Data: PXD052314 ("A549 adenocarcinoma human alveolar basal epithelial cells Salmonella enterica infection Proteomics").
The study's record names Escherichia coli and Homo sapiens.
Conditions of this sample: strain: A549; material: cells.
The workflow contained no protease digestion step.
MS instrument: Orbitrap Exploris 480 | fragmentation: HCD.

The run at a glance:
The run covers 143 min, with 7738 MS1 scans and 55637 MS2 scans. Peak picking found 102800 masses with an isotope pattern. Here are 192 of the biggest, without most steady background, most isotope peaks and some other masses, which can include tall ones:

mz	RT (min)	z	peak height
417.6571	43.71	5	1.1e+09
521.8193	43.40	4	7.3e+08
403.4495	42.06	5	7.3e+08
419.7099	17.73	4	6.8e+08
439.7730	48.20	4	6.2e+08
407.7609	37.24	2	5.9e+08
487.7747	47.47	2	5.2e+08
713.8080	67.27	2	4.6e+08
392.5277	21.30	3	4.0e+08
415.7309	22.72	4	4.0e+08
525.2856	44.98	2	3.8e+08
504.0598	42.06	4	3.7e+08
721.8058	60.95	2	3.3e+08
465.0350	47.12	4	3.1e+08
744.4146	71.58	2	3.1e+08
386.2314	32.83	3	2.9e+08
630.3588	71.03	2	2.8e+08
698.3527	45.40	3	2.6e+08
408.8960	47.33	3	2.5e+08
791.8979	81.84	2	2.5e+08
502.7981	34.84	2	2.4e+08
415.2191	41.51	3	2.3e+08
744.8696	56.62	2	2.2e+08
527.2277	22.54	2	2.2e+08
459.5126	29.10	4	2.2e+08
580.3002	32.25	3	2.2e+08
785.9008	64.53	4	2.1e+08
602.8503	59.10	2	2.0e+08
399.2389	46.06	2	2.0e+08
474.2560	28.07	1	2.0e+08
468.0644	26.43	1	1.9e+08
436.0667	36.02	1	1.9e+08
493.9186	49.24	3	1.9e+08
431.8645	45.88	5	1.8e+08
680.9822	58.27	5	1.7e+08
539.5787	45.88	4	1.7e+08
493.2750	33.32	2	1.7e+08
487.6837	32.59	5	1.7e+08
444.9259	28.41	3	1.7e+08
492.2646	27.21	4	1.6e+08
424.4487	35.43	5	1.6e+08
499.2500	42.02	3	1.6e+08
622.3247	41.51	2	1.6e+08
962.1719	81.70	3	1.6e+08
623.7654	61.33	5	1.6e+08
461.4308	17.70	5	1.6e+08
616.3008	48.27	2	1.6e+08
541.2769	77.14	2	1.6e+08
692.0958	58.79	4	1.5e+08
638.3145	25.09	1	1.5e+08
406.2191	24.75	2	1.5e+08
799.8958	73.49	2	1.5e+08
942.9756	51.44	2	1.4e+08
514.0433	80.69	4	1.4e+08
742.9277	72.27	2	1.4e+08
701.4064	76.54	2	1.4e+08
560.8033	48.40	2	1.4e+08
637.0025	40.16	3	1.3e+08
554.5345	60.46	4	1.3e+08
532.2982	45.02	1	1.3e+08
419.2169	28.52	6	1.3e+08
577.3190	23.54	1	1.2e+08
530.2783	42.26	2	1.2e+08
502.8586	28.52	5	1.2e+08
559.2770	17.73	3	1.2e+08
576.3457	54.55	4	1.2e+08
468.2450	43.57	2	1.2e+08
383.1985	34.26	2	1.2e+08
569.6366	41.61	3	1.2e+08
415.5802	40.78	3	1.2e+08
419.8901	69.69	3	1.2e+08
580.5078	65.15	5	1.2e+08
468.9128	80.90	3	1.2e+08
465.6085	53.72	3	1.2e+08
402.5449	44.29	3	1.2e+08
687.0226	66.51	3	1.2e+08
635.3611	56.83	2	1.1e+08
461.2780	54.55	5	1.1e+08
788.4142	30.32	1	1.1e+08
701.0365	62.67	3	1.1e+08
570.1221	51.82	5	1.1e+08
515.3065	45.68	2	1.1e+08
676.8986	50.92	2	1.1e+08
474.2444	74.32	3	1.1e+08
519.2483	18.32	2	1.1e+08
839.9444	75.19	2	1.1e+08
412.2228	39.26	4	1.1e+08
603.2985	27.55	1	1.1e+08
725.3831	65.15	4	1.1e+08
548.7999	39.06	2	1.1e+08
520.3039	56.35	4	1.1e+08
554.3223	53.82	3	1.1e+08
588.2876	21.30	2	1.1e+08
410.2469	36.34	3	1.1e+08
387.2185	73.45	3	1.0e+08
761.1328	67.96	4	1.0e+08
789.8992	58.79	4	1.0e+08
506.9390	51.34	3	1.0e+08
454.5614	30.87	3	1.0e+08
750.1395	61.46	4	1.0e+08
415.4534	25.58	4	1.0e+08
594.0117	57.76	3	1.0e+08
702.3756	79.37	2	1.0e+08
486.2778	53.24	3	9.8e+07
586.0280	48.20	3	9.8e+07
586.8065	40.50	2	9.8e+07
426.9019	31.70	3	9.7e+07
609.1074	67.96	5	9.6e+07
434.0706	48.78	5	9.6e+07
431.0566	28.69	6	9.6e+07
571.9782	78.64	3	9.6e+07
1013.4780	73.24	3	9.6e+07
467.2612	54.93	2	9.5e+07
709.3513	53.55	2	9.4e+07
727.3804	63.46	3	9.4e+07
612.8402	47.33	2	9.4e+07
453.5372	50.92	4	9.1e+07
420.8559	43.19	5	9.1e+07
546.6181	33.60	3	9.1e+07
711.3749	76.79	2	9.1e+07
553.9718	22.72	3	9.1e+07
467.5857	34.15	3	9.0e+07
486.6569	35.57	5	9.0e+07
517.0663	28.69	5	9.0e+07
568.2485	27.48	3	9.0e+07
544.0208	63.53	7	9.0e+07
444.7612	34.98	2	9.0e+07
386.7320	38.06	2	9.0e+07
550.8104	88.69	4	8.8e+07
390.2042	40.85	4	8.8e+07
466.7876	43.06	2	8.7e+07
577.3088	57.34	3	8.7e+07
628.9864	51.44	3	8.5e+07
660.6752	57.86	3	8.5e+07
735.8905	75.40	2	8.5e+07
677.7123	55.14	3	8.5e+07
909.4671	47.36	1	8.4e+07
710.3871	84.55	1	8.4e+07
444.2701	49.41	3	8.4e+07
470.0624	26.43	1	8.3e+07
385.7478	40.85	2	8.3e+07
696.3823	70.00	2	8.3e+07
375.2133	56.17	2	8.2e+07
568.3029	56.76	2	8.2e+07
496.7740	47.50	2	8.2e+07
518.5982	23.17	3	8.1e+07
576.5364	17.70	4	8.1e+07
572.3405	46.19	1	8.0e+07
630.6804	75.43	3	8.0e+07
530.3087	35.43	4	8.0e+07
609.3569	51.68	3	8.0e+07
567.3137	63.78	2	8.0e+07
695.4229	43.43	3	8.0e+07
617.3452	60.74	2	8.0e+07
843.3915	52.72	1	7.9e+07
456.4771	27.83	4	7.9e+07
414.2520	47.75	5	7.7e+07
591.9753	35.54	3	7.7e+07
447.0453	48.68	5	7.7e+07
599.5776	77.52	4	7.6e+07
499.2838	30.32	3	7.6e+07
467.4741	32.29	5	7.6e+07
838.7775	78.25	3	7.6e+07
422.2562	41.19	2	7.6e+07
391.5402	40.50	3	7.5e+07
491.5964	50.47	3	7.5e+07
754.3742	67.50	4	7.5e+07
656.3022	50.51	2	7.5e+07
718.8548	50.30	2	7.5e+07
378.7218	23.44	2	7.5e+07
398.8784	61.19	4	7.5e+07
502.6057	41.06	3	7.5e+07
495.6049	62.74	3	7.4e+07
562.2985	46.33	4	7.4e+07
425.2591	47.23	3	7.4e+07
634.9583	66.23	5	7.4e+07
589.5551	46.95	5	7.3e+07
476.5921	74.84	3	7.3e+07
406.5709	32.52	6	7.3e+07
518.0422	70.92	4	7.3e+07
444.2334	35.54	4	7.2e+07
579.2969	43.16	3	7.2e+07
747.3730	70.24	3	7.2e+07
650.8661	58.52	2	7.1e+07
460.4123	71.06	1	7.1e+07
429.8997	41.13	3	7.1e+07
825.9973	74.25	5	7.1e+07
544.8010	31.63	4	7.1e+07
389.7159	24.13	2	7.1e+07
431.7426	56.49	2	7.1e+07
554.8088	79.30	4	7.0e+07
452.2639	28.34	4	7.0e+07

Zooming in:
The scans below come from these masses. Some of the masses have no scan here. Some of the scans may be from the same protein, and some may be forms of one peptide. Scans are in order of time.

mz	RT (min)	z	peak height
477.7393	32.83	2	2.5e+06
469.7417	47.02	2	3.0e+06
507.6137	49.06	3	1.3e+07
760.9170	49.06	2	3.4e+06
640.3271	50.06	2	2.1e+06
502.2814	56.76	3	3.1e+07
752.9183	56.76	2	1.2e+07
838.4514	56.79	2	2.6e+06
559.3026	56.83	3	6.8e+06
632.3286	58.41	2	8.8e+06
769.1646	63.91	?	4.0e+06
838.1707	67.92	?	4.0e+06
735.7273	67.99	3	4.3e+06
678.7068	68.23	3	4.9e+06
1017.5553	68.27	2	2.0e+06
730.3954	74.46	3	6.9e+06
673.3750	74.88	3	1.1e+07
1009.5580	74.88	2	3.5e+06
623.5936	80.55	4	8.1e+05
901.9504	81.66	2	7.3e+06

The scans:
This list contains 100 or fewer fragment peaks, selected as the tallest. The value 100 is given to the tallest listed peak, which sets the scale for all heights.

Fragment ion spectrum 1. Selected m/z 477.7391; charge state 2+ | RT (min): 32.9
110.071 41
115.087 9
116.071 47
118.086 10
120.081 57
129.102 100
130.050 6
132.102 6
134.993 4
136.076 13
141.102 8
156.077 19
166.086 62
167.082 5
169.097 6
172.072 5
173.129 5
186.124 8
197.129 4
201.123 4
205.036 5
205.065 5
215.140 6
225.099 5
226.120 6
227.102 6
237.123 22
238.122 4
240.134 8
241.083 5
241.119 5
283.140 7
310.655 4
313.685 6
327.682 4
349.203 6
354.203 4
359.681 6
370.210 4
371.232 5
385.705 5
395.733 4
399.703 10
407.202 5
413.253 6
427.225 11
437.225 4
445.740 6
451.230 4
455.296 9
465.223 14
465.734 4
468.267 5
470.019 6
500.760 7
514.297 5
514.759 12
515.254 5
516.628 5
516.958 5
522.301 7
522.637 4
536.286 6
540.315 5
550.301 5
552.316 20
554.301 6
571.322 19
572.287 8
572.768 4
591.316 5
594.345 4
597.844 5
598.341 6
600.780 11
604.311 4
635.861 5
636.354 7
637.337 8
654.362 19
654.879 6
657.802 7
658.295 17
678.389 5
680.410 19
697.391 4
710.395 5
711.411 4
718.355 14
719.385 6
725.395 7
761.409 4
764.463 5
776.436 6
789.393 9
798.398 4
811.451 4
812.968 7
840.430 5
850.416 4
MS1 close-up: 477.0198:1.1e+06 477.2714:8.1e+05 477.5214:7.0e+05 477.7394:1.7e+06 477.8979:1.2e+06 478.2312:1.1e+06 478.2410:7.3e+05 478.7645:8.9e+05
ID: NGKLTGM(ox)AF - high
Ion assignments:
120.081	imm(F)
166.086	y1
172.072	b2
237.123	y2
283.140	b3-NH3
359.681	b7++
413.253	b4
445.740	precursor-CH4SO++
514.297	b5
571.322	b6
591.316	y6-CH4SO
654.362	b7-CH4SO
718.355	b7
725.395	b8-CH4SO
776.436	y8-CH4SO
789.393	b8
840.430	y8

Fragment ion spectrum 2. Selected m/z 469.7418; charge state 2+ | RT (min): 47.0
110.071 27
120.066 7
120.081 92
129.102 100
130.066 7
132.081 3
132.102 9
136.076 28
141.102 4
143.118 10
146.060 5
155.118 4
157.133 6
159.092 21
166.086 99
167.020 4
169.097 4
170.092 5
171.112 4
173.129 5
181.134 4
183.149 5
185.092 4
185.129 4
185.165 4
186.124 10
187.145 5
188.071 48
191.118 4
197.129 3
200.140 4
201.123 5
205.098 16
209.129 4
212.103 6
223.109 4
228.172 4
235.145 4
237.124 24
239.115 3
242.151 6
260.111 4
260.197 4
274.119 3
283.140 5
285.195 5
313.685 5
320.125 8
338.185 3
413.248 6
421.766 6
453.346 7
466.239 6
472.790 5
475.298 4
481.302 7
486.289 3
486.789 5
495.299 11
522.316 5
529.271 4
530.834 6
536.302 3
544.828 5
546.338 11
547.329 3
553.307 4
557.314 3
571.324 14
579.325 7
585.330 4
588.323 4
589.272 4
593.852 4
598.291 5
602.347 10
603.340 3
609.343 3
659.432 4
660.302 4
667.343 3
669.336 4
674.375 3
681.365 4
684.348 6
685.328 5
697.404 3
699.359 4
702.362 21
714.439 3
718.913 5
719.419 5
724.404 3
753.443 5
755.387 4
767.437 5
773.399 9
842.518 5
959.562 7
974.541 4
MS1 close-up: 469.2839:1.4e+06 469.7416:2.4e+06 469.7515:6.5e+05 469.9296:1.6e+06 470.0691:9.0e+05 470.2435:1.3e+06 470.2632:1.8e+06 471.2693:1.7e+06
Relative to scan 1, the neutral mass is about 15.99 Da lighter. The peaks in common include scan 1's b4, b6, y1 and y2. Shifted by that mass: scan 1's b7 to 702.362, b8 to 773.399.
ID: NGKLTGMAF - high
Ion assignments:
120.081	imm(F)
166.086	y1
237.124	y2
283.140	b3-NH3
413.248	b4
553.307	b6-H2O
571.324	b6
684.348	b7-H2O
685.328	b7-NH3
702.362	b7
755.387	b8-H2O
773.399	b8

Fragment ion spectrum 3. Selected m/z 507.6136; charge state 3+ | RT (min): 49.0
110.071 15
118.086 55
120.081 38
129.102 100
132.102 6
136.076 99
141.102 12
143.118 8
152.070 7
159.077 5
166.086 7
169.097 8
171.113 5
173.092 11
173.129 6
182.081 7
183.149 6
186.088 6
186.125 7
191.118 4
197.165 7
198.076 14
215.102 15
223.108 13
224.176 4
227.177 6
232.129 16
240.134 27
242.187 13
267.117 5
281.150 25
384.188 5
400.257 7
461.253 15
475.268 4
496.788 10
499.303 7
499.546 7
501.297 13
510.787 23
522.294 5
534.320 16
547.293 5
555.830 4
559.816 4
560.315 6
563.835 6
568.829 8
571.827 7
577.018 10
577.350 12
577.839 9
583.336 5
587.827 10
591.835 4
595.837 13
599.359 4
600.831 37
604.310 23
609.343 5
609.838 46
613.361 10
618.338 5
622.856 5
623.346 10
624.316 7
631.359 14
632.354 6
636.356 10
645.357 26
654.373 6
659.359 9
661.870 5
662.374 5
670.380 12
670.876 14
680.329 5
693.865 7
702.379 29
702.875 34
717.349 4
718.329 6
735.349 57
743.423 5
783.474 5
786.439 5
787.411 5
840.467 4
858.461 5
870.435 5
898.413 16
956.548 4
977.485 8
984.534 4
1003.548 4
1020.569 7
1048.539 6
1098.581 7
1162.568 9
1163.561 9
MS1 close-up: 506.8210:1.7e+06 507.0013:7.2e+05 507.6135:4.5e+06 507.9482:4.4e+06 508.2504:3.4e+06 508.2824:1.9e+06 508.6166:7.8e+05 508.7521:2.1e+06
ID: KLTGM(ox)AFRVPTANV - high
Ion assignments:
118.086	y1
120.081	imm(F)
215.102	y2-NH3
224.176	b2-H2O
232.129	y2
242.187	b2
384.188	internal-PTAN
400.257	b4
461.253	b8++
510.787	b9++
547.293	b5
600.831	b11-H2O++
609.838	b11++
636.356	b12-H2O++
645.357	b12++
693.865	b13-NH3++
702.379	b13++
702.875	b13++ M+1
1003.548	b9-NH3
1020.569	b9

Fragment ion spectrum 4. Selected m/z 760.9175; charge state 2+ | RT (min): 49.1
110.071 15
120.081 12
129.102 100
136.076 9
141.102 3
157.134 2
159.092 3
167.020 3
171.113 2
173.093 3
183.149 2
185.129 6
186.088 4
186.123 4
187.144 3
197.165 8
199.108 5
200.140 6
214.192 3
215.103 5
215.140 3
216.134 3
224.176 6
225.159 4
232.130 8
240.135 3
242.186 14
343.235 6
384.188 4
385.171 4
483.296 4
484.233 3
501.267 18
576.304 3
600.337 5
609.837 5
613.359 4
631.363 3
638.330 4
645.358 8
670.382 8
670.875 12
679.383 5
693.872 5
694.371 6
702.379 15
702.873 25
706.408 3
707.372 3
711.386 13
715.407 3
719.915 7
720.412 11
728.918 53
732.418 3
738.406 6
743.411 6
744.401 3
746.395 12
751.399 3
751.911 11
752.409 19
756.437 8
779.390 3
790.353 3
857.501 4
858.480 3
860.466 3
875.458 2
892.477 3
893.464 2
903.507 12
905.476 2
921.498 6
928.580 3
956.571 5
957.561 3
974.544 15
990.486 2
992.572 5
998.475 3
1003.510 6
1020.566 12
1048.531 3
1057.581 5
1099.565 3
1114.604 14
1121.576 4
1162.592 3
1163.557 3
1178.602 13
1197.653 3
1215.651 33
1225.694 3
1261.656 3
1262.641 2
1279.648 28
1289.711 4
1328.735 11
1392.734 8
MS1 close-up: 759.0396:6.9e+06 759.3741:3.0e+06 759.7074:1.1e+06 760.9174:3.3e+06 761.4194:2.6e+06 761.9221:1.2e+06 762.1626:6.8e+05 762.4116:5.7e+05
The same neutral mass as scan 3, in a different charge state and at about the same time. Shared peaks include that scan's b2, b9, b11++, b12++, b13++ and y2.
ID: KLTGM(ox)AFRVPTANV - high
Ion assignments:
120.081	imm(F)
214.192	a2
215.103	y2-NH3
224.176	b2-H2O
225.159	b2-NH3
232.130	y2
242.186	b2
343.235	b3
384.188	internal-PTAN
483.296	b5-CH4SO
501.267	y5
600.337	y6
609.837	b11++
645.358	b12++
702.379	b13++
728.918	precursor-CH4SO++
751.911	precursor-H2O++
752.409	precursor-NH3++
756.437	y7
857.501	b8-CH4SO
903.507	y8
921.498	b8
956.571	b9-CH4SO
974.544	y9
992.572	a9
1020.566	b9
1057.581	y10-CH4SO
1114.604	y11-CH4SO
1121.576	y10
1178.602	y11
1215.651	y12-CH4SO
1279.648	y12
1289.711	b12
1328.735	y13-CH4SO
1392.734	y13

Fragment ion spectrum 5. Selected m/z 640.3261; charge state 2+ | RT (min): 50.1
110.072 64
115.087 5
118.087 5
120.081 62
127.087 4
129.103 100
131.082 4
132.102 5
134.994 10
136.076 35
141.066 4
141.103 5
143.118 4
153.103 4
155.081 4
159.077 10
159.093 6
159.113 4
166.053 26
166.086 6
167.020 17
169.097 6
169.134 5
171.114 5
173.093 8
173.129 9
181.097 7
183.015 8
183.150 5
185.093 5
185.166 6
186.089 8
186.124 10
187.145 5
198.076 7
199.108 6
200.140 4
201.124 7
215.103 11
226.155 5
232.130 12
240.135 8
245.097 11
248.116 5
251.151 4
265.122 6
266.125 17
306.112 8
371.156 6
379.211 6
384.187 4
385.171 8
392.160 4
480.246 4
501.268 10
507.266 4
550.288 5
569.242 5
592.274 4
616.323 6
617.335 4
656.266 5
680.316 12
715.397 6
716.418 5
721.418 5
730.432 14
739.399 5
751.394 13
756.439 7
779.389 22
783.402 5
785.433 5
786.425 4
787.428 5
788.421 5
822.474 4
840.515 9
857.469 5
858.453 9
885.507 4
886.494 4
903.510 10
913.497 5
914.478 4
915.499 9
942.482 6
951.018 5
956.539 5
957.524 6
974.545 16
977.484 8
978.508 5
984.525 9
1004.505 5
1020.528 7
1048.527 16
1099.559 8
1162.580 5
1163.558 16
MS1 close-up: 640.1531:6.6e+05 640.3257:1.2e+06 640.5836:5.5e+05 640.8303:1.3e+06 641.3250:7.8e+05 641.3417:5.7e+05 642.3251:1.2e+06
Compared with scan 3, this peptide measures about 241.18 Da lighter. Recurring here: scan 3's y1 and y2. Shifted by that mass: that scan's b4 to 159.077 (b2 here), b5 to 306.112 (b3 here), b9 to 779.389 (b7 here).
ID: TGM(ox)AFRVPTANV - high
Ion assignments:
118.087	y1
120.081	imm(F)
131.082	a2
141.066	b2-H2O
159.077	b2
215.103	y2-NH3
232.130	y2
306.112	b3
384.187	internal-PTAN
480.246	b9-H2O++
501.268	y5
616.323	b6-CH4SO
680.316	b6
751.394	a7
756.439	y7
779.389	b7
903.510	y8
913.497	b9-CH4SO
956.539	y9-H2O
957.524	y9-NH3
974.545	y9
977.484	b9
984.525	b10-CH4SO
1020.528	a10
1048.527	b10
1162.580	b11

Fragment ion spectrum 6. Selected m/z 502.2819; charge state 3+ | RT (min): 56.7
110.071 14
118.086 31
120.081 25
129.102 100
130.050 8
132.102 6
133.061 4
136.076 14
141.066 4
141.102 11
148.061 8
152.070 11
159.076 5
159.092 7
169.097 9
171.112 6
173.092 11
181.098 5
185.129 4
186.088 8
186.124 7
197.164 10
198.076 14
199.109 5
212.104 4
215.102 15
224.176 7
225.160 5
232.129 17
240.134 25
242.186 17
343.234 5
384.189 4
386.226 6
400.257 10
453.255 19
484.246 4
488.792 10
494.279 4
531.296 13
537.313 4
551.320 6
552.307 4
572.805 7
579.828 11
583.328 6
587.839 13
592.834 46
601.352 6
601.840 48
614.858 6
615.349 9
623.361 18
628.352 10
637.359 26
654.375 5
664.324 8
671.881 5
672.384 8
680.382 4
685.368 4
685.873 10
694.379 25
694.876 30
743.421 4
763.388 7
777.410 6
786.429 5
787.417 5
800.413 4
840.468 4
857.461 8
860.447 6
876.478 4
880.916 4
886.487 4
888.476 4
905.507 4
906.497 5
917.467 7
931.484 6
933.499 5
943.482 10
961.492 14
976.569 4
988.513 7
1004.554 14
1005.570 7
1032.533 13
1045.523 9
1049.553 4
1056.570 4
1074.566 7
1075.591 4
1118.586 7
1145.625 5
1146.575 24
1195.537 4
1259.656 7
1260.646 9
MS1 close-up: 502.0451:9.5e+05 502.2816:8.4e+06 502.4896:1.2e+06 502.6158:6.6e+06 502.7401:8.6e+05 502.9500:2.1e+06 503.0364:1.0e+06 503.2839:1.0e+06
Compared with scan 3, this peptide measures about 16.00 Da lighter. Shared peaks include that scan's b2, b4, y1 and y2. Moved by the same mass, divided by the ion's charge: scan 3's b5 to 531.296, b8++ to 453.255, b11++ to 601.840, b12++ to 637.359, b13++ to 694.379.
ID: KLTGMAFRVPTANV - high
Ion assignments:
118.086	y1
120.081	imm(F)
215.102	y2-NH3
224.176	b2-H2O
225.160	b2-NH3
232.129	y2
242.186	b2
343.234	b3
384.189	internal-PTAN
400.257	b4
453.255	b8++
494.279	b9-NH3++
531.296	b5
551.320	b10++
572.805	y11-H2O++
592.834	b11-H2O++
601.840	b11++
628.352	b12-H2O++
637.359	b12++
685.368	b13-H2O++
685.873	b13-NH3++
694.379	b13++
694.876	b13++ M+1
886.487	y8-NH3
888.476	b8-NH3
905.507	b8

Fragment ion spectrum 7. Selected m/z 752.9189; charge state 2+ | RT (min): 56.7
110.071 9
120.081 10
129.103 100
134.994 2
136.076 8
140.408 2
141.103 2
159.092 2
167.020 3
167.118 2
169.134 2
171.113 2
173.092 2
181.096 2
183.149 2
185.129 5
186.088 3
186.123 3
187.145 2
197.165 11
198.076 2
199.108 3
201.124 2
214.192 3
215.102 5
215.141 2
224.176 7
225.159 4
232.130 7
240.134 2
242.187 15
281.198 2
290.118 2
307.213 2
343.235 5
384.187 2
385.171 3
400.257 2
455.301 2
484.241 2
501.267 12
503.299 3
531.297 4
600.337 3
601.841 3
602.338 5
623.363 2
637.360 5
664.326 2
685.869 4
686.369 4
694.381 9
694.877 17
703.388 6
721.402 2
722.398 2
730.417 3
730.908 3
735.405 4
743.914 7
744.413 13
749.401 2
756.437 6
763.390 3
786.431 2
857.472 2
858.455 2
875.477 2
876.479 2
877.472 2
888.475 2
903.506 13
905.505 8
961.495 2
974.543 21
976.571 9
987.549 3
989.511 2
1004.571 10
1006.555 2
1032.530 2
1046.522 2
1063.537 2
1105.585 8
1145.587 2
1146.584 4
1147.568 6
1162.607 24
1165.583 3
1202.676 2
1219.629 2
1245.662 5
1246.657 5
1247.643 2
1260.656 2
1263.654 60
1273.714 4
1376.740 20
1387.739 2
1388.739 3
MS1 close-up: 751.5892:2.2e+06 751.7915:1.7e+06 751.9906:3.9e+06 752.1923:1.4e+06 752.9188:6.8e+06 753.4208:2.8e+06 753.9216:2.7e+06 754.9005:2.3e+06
Same neutral mass as scan 6, in a different charge state and at about the same time. Recurring here: scan 6's b3, b4, b5, b8, b11++, b12++, b13++ and y2.
ID: KLTGMAFRVPTANV - high
Ion assignments:
120.081	imm(F)
171.113	internal-PT-CO
173.092	internal-TA
181.096	internal-PT-H2O
186.088	internal-AN
187.145	internal-LT-CO
199.108	internal-PT
214.192	a2
215.102	y2-NH3
215.141	internal-LT
224.176	b2-H2O
225.159	b2-NH3
232.130	y2
242.187	b2
290.118	internal-TGM
343.235	b3
384.187	internal-PTAN
400.257	b4
484.241	y5-NH3
501.267	y5
503.299	a5
531.297	b5
600.337	y6
601.841	b11++
602.338	b6
637.360	b12++
685.869	b13-NH3++
686.369	b13-NH3++ M+1
694.381	b13++
743.914	precursor-H2O++
744.413	precursor-NH3++
749.401	b7
756.437	y7
888.475	b8-NH3
903.506	y8
905.505	b8
974.543	y9
987.549	b9-NH3
1004.571	b9
1105.585	y10
1145.587	y11-NH3
1162.607	y11
1202.676	b11
1263.654	y12
1273.714	b12
1376.740	y13

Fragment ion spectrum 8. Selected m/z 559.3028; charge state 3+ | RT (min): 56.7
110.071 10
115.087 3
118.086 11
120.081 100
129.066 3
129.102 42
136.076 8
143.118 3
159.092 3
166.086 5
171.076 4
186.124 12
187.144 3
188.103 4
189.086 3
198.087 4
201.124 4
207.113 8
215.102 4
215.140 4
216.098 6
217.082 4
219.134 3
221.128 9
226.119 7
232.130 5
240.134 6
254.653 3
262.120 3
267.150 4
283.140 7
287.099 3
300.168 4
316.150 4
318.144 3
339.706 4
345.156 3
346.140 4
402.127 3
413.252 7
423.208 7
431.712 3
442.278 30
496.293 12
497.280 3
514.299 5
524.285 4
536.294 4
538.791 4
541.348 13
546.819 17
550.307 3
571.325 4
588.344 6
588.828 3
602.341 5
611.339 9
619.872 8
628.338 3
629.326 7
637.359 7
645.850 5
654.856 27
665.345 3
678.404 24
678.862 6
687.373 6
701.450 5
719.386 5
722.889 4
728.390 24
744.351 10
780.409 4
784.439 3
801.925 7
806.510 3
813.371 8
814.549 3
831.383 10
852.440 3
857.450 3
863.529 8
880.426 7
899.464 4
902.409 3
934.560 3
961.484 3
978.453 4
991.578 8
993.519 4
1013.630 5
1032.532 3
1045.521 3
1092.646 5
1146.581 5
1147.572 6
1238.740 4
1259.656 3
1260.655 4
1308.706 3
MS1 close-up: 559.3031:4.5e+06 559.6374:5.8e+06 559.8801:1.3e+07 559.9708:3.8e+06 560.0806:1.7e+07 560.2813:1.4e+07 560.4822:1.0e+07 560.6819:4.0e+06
Compared with scan 6, this peptide measures about 171.06 Da heavier. Shared peaks include that scan's y1 and y2. Moved by the same mass, divided by the ion's charge: that scan's b2 to 413.252 (b4 here), b3 to 514.299 (b5 here), b4 to 571.325 (b6 here), b8++ to 538.791 (b10++ here), b11++ to 687.373 (b13++ here).
ID: NGKLTGMAFRVPTANV - high
Ion assignments:
118.086	y1
120.081	imm(F)
215.102	y2-NH3
232.130	y2
283.140	b3-NH3
300.168	b3
413.252	b4
496.293	b5-H2O
514.299	b5
538.791	b10++
571.325	b6
628.338	b12-NH3++
678.862	b13-NH3++
687.373	b13++
722.889	b14++
Another precursor seems to contribute: RHEIEGTGLPQAQLLWRKV, charge 4, m/z 558.57; its peaks: b3 423.208, b4 536.294, y5 701.450, b8 880.426, b9 993.519, y8 1013.630, y10 1238.740

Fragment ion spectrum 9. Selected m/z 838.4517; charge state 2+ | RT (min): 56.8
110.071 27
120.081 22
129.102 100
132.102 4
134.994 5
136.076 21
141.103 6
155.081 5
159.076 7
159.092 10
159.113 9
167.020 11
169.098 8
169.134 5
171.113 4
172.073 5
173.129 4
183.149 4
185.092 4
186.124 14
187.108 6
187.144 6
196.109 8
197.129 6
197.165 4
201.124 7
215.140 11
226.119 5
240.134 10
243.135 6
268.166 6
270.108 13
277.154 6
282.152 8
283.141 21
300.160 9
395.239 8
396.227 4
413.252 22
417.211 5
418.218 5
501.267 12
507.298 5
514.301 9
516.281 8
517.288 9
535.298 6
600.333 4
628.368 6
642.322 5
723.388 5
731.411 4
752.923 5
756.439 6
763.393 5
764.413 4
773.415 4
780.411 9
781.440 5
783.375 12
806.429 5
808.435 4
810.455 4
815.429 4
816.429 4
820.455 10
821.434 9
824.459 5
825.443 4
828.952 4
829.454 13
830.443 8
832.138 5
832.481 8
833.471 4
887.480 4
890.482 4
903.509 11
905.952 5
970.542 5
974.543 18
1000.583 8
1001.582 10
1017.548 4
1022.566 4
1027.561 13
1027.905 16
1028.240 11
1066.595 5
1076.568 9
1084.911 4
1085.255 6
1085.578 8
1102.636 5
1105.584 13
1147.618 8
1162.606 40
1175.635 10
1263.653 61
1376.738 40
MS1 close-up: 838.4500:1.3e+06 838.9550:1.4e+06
Relative to scan 6, this peptide measures about 171.06 Da heavier. Moved by the same mass: scan 6's b2 to 413.252 (b4 here), b3 to 514.301 (b5 here), b8 to 1076.568 (b10 here).
ID: NGKLTGMAFRVPTANV - high
Ion assignments:
120.081	imm(F)
172.073	b2
282.152	b3-H2O
283.141	b3-NH3
395.239	b4-H2O
396.227	b4-NH3
413.252	b4
501.267	y5
514.301	b5
600.333	y6
752.923	y14++
756.439	y7
781.440	y15++
829.454	precursor-H2O++
903.509	y8
974.543	y9
1076.568	b10
1105.584	y10
1162.606	y11
1175.635	b11
1263.653	y12
1376.738	y13

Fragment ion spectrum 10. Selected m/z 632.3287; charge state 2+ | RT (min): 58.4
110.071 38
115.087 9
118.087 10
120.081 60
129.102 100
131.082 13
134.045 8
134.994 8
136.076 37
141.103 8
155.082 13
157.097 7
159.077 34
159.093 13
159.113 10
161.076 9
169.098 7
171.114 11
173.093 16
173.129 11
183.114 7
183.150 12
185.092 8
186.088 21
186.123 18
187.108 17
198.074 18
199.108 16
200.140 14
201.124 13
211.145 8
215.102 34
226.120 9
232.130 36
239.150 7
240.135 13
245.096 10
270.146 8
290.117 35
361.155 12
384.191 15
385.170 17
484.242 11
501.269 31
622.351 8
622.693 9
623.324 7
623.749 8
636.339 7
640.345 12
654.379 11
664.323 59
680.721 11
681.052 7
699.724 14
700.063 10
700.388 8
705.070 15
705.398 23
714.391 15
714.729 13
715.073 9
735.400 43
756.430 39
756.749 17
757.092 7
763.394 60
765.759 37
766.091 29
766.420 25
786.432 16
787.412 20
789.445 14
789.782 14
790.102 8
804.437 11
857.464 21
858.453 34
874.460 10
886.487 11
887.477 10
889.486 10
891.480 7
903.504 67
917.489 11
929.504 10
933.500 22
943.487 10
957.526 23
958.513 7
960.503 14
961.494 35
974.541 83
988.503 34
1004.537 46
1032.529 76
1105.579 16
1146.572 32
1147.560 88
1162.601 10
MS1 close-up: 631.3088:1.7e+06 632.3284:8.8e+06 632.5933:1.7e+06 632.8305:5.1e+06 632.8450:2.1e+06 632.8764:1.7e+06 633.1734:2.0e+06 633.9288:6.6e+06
Against scan 5, the neutral mass is about 15.99 Da lighter. The peaks in common include that scan's b2, y1, y2, y5, y7, y8 and y9. Moved by the same mass: scan 5's b3 to 290.117, b6 to 664.323, b7 to 763.394, b9 to 961.494, b10 to 1032.529.
ID: TGMAFRVPTANV - high
Ion assignments:
118.087	y1
120.081	imm(F)
131.082	a2
159.077	b2
215.102	y2-NH3
232.130	y2
270.146	internal-PTA
290.117	b3
361.155	b4
484.242	y5-NH3
501.269	y5
623.324	precursor-H2O++
664.323	b6
735.400	a7
756.430	y7
763.394	b7
886.487	y8-NH3
903.504	y8
933.500	a9
943.487	b9-H2O
957.526	y9-NH3
961.494	b9
974.541	y9
1004.537	a10
1032.529	b10
1105.579	y10
1146.572	b11
1162.601	y11

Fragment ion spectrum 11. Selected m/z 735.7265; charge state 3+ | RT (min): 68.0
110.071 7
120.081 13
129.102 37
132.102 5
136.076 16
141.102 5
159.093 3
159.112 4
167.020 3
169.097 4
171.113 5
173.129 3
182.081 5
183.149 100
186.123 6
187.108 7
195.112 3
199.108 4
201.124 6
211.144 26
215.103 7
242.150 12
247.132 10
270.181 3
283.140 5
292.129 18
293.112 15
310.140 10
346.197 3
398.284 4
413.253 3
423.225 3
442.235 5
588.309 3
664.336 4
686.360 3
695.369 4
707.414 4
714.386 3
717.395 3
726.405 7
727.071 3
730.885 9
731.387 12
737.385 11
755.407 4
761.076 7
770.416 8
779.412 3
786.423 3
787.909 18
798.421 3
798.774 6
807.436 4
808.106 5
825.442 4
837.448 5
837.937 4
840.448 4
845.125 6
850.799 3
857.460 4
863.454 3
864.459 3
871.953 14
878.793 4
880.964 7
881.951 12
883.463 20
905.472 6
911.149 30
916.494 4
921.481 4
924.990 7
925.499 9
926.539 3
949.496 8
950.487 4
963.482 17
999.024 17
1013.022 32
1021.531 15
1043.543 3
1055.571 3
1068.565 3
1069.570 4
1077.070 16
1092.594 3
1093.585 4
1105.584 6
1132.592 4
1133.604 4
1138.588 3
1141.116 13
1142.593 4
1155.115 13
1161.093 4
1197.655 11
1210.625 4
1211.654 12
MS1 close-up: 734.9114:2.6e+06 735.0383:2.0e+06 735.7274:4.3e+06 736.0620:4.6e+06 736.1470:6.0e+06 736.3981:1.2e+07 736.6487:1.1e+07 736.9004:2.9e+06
ID: NGKLTGM(ox)AFRVPTANVSVVDL - fairly high
Ion assignments:
120.081	imm(F)
132.102	y1
247.132	y2
283.140	b3-NH3
346.197	y3
413.253	b4
686.360	b13-H2O++
695.369	b13++
730.885	b14++
731.387	b14++ M+1
787.909	b15++
798.421	y8-H2O
837.448	b16++
837.937	y16-NH3++
871.953	b17-H2O++
880.964	b17++
921.481	b18-H2O++

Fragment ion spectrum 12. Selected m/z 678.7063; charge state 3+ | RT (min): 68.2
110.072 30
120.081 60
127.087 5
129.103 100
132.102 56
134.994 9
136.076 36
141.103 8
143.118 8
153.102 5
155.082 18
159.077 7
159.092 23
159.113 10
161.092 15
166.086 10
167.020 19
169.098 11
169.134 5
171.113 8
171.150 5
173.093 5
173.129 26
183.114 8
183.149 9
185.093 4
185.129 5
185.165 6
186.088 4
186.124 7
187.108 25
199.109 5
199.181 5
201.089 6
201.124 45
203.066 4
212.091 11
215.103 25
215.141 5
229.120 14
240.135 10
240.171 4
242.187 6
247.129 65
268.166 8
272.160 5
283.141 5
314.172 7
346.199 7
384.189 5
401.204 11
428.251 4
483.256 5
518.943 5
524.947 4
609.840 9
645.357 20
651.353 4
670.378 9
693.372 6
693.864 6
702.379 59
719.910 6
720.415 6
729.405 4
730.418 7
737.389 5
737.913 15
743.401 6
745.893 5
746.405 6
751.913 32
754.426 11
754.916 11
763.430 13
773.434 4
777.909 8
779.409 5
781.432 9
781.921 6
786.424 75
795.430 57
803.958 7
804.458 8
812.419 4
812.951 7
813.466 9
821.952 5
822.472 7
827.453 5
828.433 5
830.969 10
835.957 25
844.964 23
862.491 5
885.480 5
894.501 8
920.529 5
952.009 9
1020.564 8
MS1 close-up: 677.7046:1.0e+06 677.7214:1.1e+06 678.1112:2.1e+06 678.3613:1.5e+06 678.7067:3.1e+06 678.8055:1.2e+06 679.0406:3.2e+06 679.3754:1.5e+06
Against scan 11, this peptide measures about 171.06 Da lighter. Recurring here: scan 11's y1, y2 and y3. Shifted by that mass, divided by the ion's charge: scan 11's b4 to 242.187 (b2 here), b13++ to 609.840 (b11++ here), b14++ to 645.357 (b12++ here), b15++ to 702.379 (b13++ here), b16++ to 751.913 (b14++ here).
ID: KLTGM(ox)AFRVPTANVSVVDL - high
Ion assignments:
120.081	imm(F)
132.102	y1
155.082	internal-TA-H2O
159.077	internal-TG
159.113	internal-VS-CO
169.098	internal-VS-H2O
171.113	internal-PT-CO
173.093	internal-TA
186.088	internal-AN
187.108	internal-VS
199.109	internal-PT
215.103	internal-VD
215.141	internal-LT
229.120	y2-H2O
242.187	b2
247.129	y2
272.160	internal-LTG
314.172	internal-VVD
346.199	y3
384.189	internal-PTAN
401.204	internal-SVVD
483.256	internal-PTANV
609.840	b11++
645.357	b12++
693.372	b13-H2O++
693.864	b13-NH3++
702.379	b13++
743.401	b14-NH3++
751.913	b14++
786.424	b15-H2O++
795.430	b15++
835.957	b16-H2O++
844.964	b16++
894.501	b17++
952.009	b18++
1020.564	b9

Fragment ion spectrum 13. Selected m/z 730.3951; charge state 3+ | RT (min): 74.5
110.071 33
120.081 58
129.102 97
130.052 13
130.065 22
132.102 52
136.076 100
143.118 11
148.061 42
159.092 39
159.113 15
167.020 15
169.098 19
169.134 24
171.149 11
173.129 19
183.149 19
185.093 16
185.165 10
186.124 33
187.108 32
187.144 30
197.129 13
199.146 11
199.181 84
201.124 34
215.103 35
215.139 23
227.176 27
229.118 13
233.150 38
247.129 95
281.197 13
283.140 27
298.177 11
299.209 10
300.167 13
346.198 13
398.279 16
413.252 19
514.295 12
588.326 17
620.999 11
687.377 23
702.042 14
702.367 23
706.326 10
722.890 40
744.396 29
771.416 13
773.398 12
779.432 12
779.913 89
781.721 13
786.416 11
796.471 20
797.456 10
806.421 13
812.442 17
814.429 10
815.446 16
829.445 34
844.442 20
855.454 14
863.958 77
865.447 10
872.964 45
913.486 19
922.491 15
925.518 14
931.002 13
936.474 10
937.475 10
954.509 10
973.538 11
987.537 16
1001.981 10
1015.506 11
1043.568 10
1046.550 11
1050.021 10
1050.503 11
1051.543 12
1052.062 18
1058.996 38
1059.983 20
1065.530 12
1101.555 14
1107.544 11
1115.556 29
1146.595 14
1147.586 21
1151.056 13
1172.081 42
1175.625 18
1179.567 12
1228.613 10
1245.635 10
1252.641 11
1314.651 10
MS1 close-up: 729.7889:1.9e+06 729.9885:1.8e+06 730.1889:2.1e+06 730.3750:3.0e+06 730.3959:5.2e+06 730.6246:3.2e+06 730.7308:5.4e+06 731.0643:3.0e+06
Relative to scan 11, this peptide measures about 15.99 Da lighter. Shared peaks include that scan's b4, y1, y2 and y3. Moved by the same mass, divided by the ion's charge: scan 11's b13++ to 687.377, b14++ to 722.890, b15++ to 779.913, b16++ to 829.445, b17++ to 872.964.
ID: NGKLTGMAFRVPTANVSVVDL - high
Ion assignments:
120.081	imm(F)
132.102	y1
229.118	y2-H2O
247.129	y2
283.140	b3-NH3
298.177	internal-VPT
299.209	internal-GKL
300.167	b3
346.198	y3
413.252	b4
514.295	b5
588.326	b11++
687.377	b13++
702.367	b7
722.890	b14++
773.398	b8
779.913	b15++
829.445	b16++
863.958	b17-H2O++
872.964	b17++
913.486	b18-H2O++
922.491	b18++
1175.625	b11

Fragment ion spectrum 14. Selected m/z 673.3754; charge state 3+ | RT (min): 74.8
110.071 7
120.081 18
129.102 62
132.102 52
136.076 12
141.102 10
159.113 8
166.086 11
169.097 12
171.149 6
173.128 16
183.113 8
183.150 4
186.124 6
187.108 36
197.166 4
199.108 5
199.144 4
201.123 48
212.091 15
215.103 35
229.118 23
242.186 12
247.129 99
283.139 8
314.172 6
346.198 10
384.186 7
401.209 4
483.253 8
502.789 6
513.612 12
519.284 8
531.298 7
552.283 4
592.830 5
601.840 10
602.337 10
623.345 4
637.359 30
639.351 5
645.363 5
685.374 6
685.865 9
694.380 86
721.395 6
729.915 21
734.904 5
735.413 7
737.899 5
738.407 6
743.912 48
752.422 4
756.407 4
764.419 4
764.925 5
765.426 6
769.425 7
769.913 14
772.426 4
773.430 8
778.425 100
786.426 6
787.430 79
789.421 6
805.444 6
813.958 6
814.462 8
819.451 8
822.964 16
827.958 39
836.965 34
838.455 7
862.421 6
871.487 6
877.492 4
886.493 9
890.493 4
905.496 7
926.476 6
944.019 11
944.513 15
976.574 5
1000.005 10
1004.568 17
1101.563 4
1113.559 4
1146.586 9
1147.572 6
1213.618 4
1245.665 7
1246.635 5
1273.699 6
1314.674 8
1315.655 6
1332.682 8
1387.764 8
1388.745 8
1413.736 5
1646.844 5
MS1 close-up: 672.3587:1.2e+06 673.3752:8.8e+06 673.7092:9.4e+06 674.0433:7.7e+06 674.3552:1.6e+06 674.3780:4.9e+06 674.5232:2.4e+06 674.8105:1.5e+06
Relative to scan 12, the neutral mass is about 15.99 Da lighter. The peaks in common include scan 12's b2, y1, y2 and y3. Moved by the same mass, divided by the ion's charge: that scan's b9 to 1004.568, b11++ to 601.840, b12++ to 637.359, b13++ to 694.380, b14++ to 743.912.
ID: KLTGMAFRVPTANVSVVDL - high
Ion assignments:
120.081	imm(F)
132.102	y1
159.113	internal-VS-CO
169.097	internal-VS-H2O
171.149	internal-VV-CO
187.108	internal-VS
199.108	internal-PT
199.144	internal-VV
215.103	internal-VD
229.118	y2-H2O
242.186	b2
247.129	y2
314.172	internal-VVD
346.198	y3
384.186	internal-PTAN
483.253	internal-PTANV
502.789	b9++
531.298	b5
592.830	b11-H2O++
601.840	b11++
602.337	b6
637.359	b12++
685.374	b13-H2O++
685.865	b13-NH3++
694.380	b13++
734.904	b14-H2O++
735.413	b14-NH3++
743.912	b14++
778.425	b15-H2O++
787.430	b15++
827.958	b16-H2O++
836.965	b16++
838.455	y16++
877.492	b17-H2O++
886.493	b17++
905.496	b8
944.019	b18++
944.513	b18++ M+1
976.574	a9
1004.568	b9
1273.699	b12
1387.764	b13

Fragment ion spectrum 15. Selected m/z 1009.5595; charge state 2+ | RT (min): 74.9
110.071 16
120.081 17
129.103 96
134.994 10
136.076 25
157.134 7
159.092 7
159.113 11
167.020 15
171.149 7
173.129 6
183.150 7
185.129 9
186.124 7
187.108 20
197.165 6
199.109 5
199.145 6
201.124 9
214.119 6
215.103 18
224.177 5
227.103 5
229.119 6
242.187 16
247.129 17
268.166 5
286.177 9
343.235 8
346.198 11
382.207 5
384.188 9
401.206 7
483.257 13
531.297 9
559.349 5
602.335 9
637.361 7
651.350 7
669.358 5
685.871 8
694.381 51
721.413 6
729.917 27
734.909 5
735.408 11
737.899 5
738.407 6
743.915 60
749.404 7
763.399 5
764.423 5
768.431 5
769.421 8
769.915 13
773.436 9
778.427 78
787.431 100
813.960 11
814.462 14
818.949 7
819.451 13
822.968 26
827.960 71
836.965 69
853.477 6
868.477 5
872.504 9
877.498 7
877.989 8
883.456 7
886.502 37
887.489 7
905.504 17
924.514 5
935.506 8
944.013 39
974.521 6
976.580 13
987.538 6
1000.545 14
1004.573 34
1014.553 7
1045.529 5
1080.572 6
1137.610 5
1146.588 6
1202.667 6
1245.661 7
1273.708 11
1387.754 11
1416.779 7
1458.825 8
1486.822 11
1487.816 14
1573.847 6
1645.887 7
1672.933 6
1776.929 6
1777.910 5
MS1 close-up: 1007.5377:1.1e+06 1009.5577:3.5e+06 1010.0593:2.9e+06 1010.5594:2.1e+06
The same neutral mass as scan 14, at another charge and at about the same time. The peaks in common include scan 14's b13++, b14++, b15++, b16++, b17++, b18++, y2 and y3.
ID: KLTGMAFRVPTANVSVVDL - high
Ion assignments:
120.081	imm(F)
159.113	internal-VS-CO
171.149	internal-VV-CO
186.124	internal-NV-CO
187.108	internal-VS
199.109	internal-PT
199.145	internal-VV
214.119	internal-NV
215.103	internal-VD
224.177	b2-H2O
229.119	y2-H2O
242.187	b2
247.129	y2
268.166	internal-VSV-H2O
286.177	internal-VSV
343.235	b3
346.198	y3
384.188	internal-PTAN
401.206	internal-SVVD
483.257	internal-PTANV
531.297	b5
602.335	b6
637.361	b12++
685.871	b13-NH3++
694.381	b13++
721.413	a7
734.909	b14-H2O++
735.408	b14-NH3++
743.915	b14++
749.404	b7
778.427	b15-H2O++
787.431	b15++
827.960	b16-H2O++
836.965	b16++
877.498	b17-H2O++
877.989	b17-NH3++
886.502	b17++
887.489	b8-H2O
905.504	b8
935.506	b18-NH3++
944.013	b18++
976.580	a9
987.538	b9-NH3
1004.573	b9
1014.553	y10
1202.667	b11
1273.708	b12
1387.754	b13
1416.779	y13
1458.825	a14
1486.822	b14
1487.816	y14
1573.847	b15
1672.933	b16
1776.929	y17

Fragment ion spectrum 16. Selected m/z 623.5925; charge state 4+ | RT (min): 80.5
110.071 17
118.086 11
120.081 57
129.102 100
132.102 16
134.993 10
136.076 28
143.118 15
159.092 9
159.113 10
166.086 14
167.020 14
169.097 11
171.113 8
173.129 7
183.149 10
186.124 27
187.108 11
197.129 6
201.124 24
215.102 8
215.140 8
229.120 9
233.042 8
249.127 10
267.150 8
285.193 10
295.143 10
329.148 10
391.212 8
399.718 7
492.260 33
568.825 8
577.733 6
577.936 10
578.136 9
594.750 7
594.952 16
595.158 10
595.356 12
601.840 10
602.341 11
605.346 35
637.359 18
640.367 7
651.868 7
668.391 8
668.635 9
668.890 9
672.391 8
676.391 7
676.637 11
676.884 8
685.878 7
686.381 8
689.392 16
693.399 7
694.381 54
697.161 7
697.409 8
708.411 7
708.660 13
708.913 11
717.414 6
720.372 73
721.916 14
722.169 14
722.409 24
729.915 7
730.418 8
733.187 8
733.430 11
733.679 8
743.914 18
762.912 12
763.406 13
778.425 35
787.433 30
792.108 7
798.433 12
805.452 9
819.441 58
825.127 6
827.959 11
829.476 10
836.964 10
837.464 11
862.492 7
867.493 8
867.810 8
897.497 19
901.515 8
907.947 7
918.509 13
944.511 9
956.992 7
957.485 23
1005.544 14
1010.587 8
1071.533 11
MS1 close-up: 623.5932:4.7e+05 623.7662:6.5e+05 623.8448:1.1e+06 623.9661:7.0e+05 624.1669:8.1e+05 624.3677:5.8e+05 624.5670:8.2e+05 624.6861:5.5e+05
Relative to scan 15, the neutral mass is about 473.24 Da heavier. Shared peaks include scan 15's b12++, b13++, b14++, b15++ and b16++. Shifted by that mass: scan 15's y2 to 720.372 (y6 here), y3 to 819.441 (y7 here).
ID: KLTGMAFRVPTANVSVVDLTCRL - high
Ion assignments:
120.081	imm(F)
132.102	y1
391.212	y3
492.260	y4
601.840	b11++
602.341	b11++ M+1
605.346	y5
637.359	b12++
694.381	b13++
720.372	y6
743.914	b14++
778.425	b15-H2O++
787.433	b15++
819.441	y7
827.959	b16-H2O++
836.964	b16++
837.464	b16++ M+1
918.509	y8
1005.544	y9

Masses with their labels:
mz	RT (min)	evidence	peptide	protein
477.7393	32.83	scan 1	NGKLTGM(ox)AF	GAPDH (or a close relative)
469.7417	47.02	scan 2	NGKLTGMAF	GAPDH (or a close relative)
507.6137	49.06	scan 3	KLTGM(ox)AFRVPTANV	GAPDH
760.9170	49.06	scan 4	KLTGM(ox)AFRVPTANV	GAPDH
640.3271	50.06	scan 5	TGM(ox)AFRVPTANV	GAPDH
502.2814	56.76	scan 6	KLTGMAFRVPTANV	GAPDH
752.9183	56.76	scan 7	KLTGMAFRVPTANV	GAPDH
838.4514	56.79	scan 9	NGKLTGMAFRVPTANV	GAPDH
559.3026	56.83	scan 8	NGKLTGMAFRVPTANV	GAPDH
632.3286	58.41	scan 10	TGMAFRVPTANV	GAPDH
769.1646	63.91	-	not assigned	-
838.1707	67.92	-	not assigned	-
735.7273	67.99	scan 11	NGKLTGM(ox)AFRVPTANVSVVDL	GAPDH
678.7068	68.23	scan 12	KLTGM(ox)AFRVPTANVSVVDL	GAPDH
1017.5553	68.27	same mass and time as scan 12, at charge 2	KLTGM(ox)AFRVPTANVSVVDL	GAPDH
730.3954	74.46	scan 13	NGKLTGMAFRVPTANVSVVDL	GAPDH
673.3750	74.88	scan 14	KLTGMAFRVPTANVSVVDL	GAPDH
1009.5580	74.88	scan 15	KLTGMAFRVPTANVSVVDL	GAPDH
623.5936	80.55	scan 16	KLTGMAFRVPTANVSVVDLTCRL	GAPDH
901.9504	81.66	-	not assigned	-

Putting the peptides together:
- Scans 1, 2, 3, 4, 5, 6, 7, 8, 9, 10, 11, 12, 13, 14, 15 and 16: 7 peptides of Glyceraldehyde-3-phosphate dehydrogenase (GAPDH, P04406). These scans cover residues 225-249 of its 335 residues. 1 of the peptides could also come from a close relative.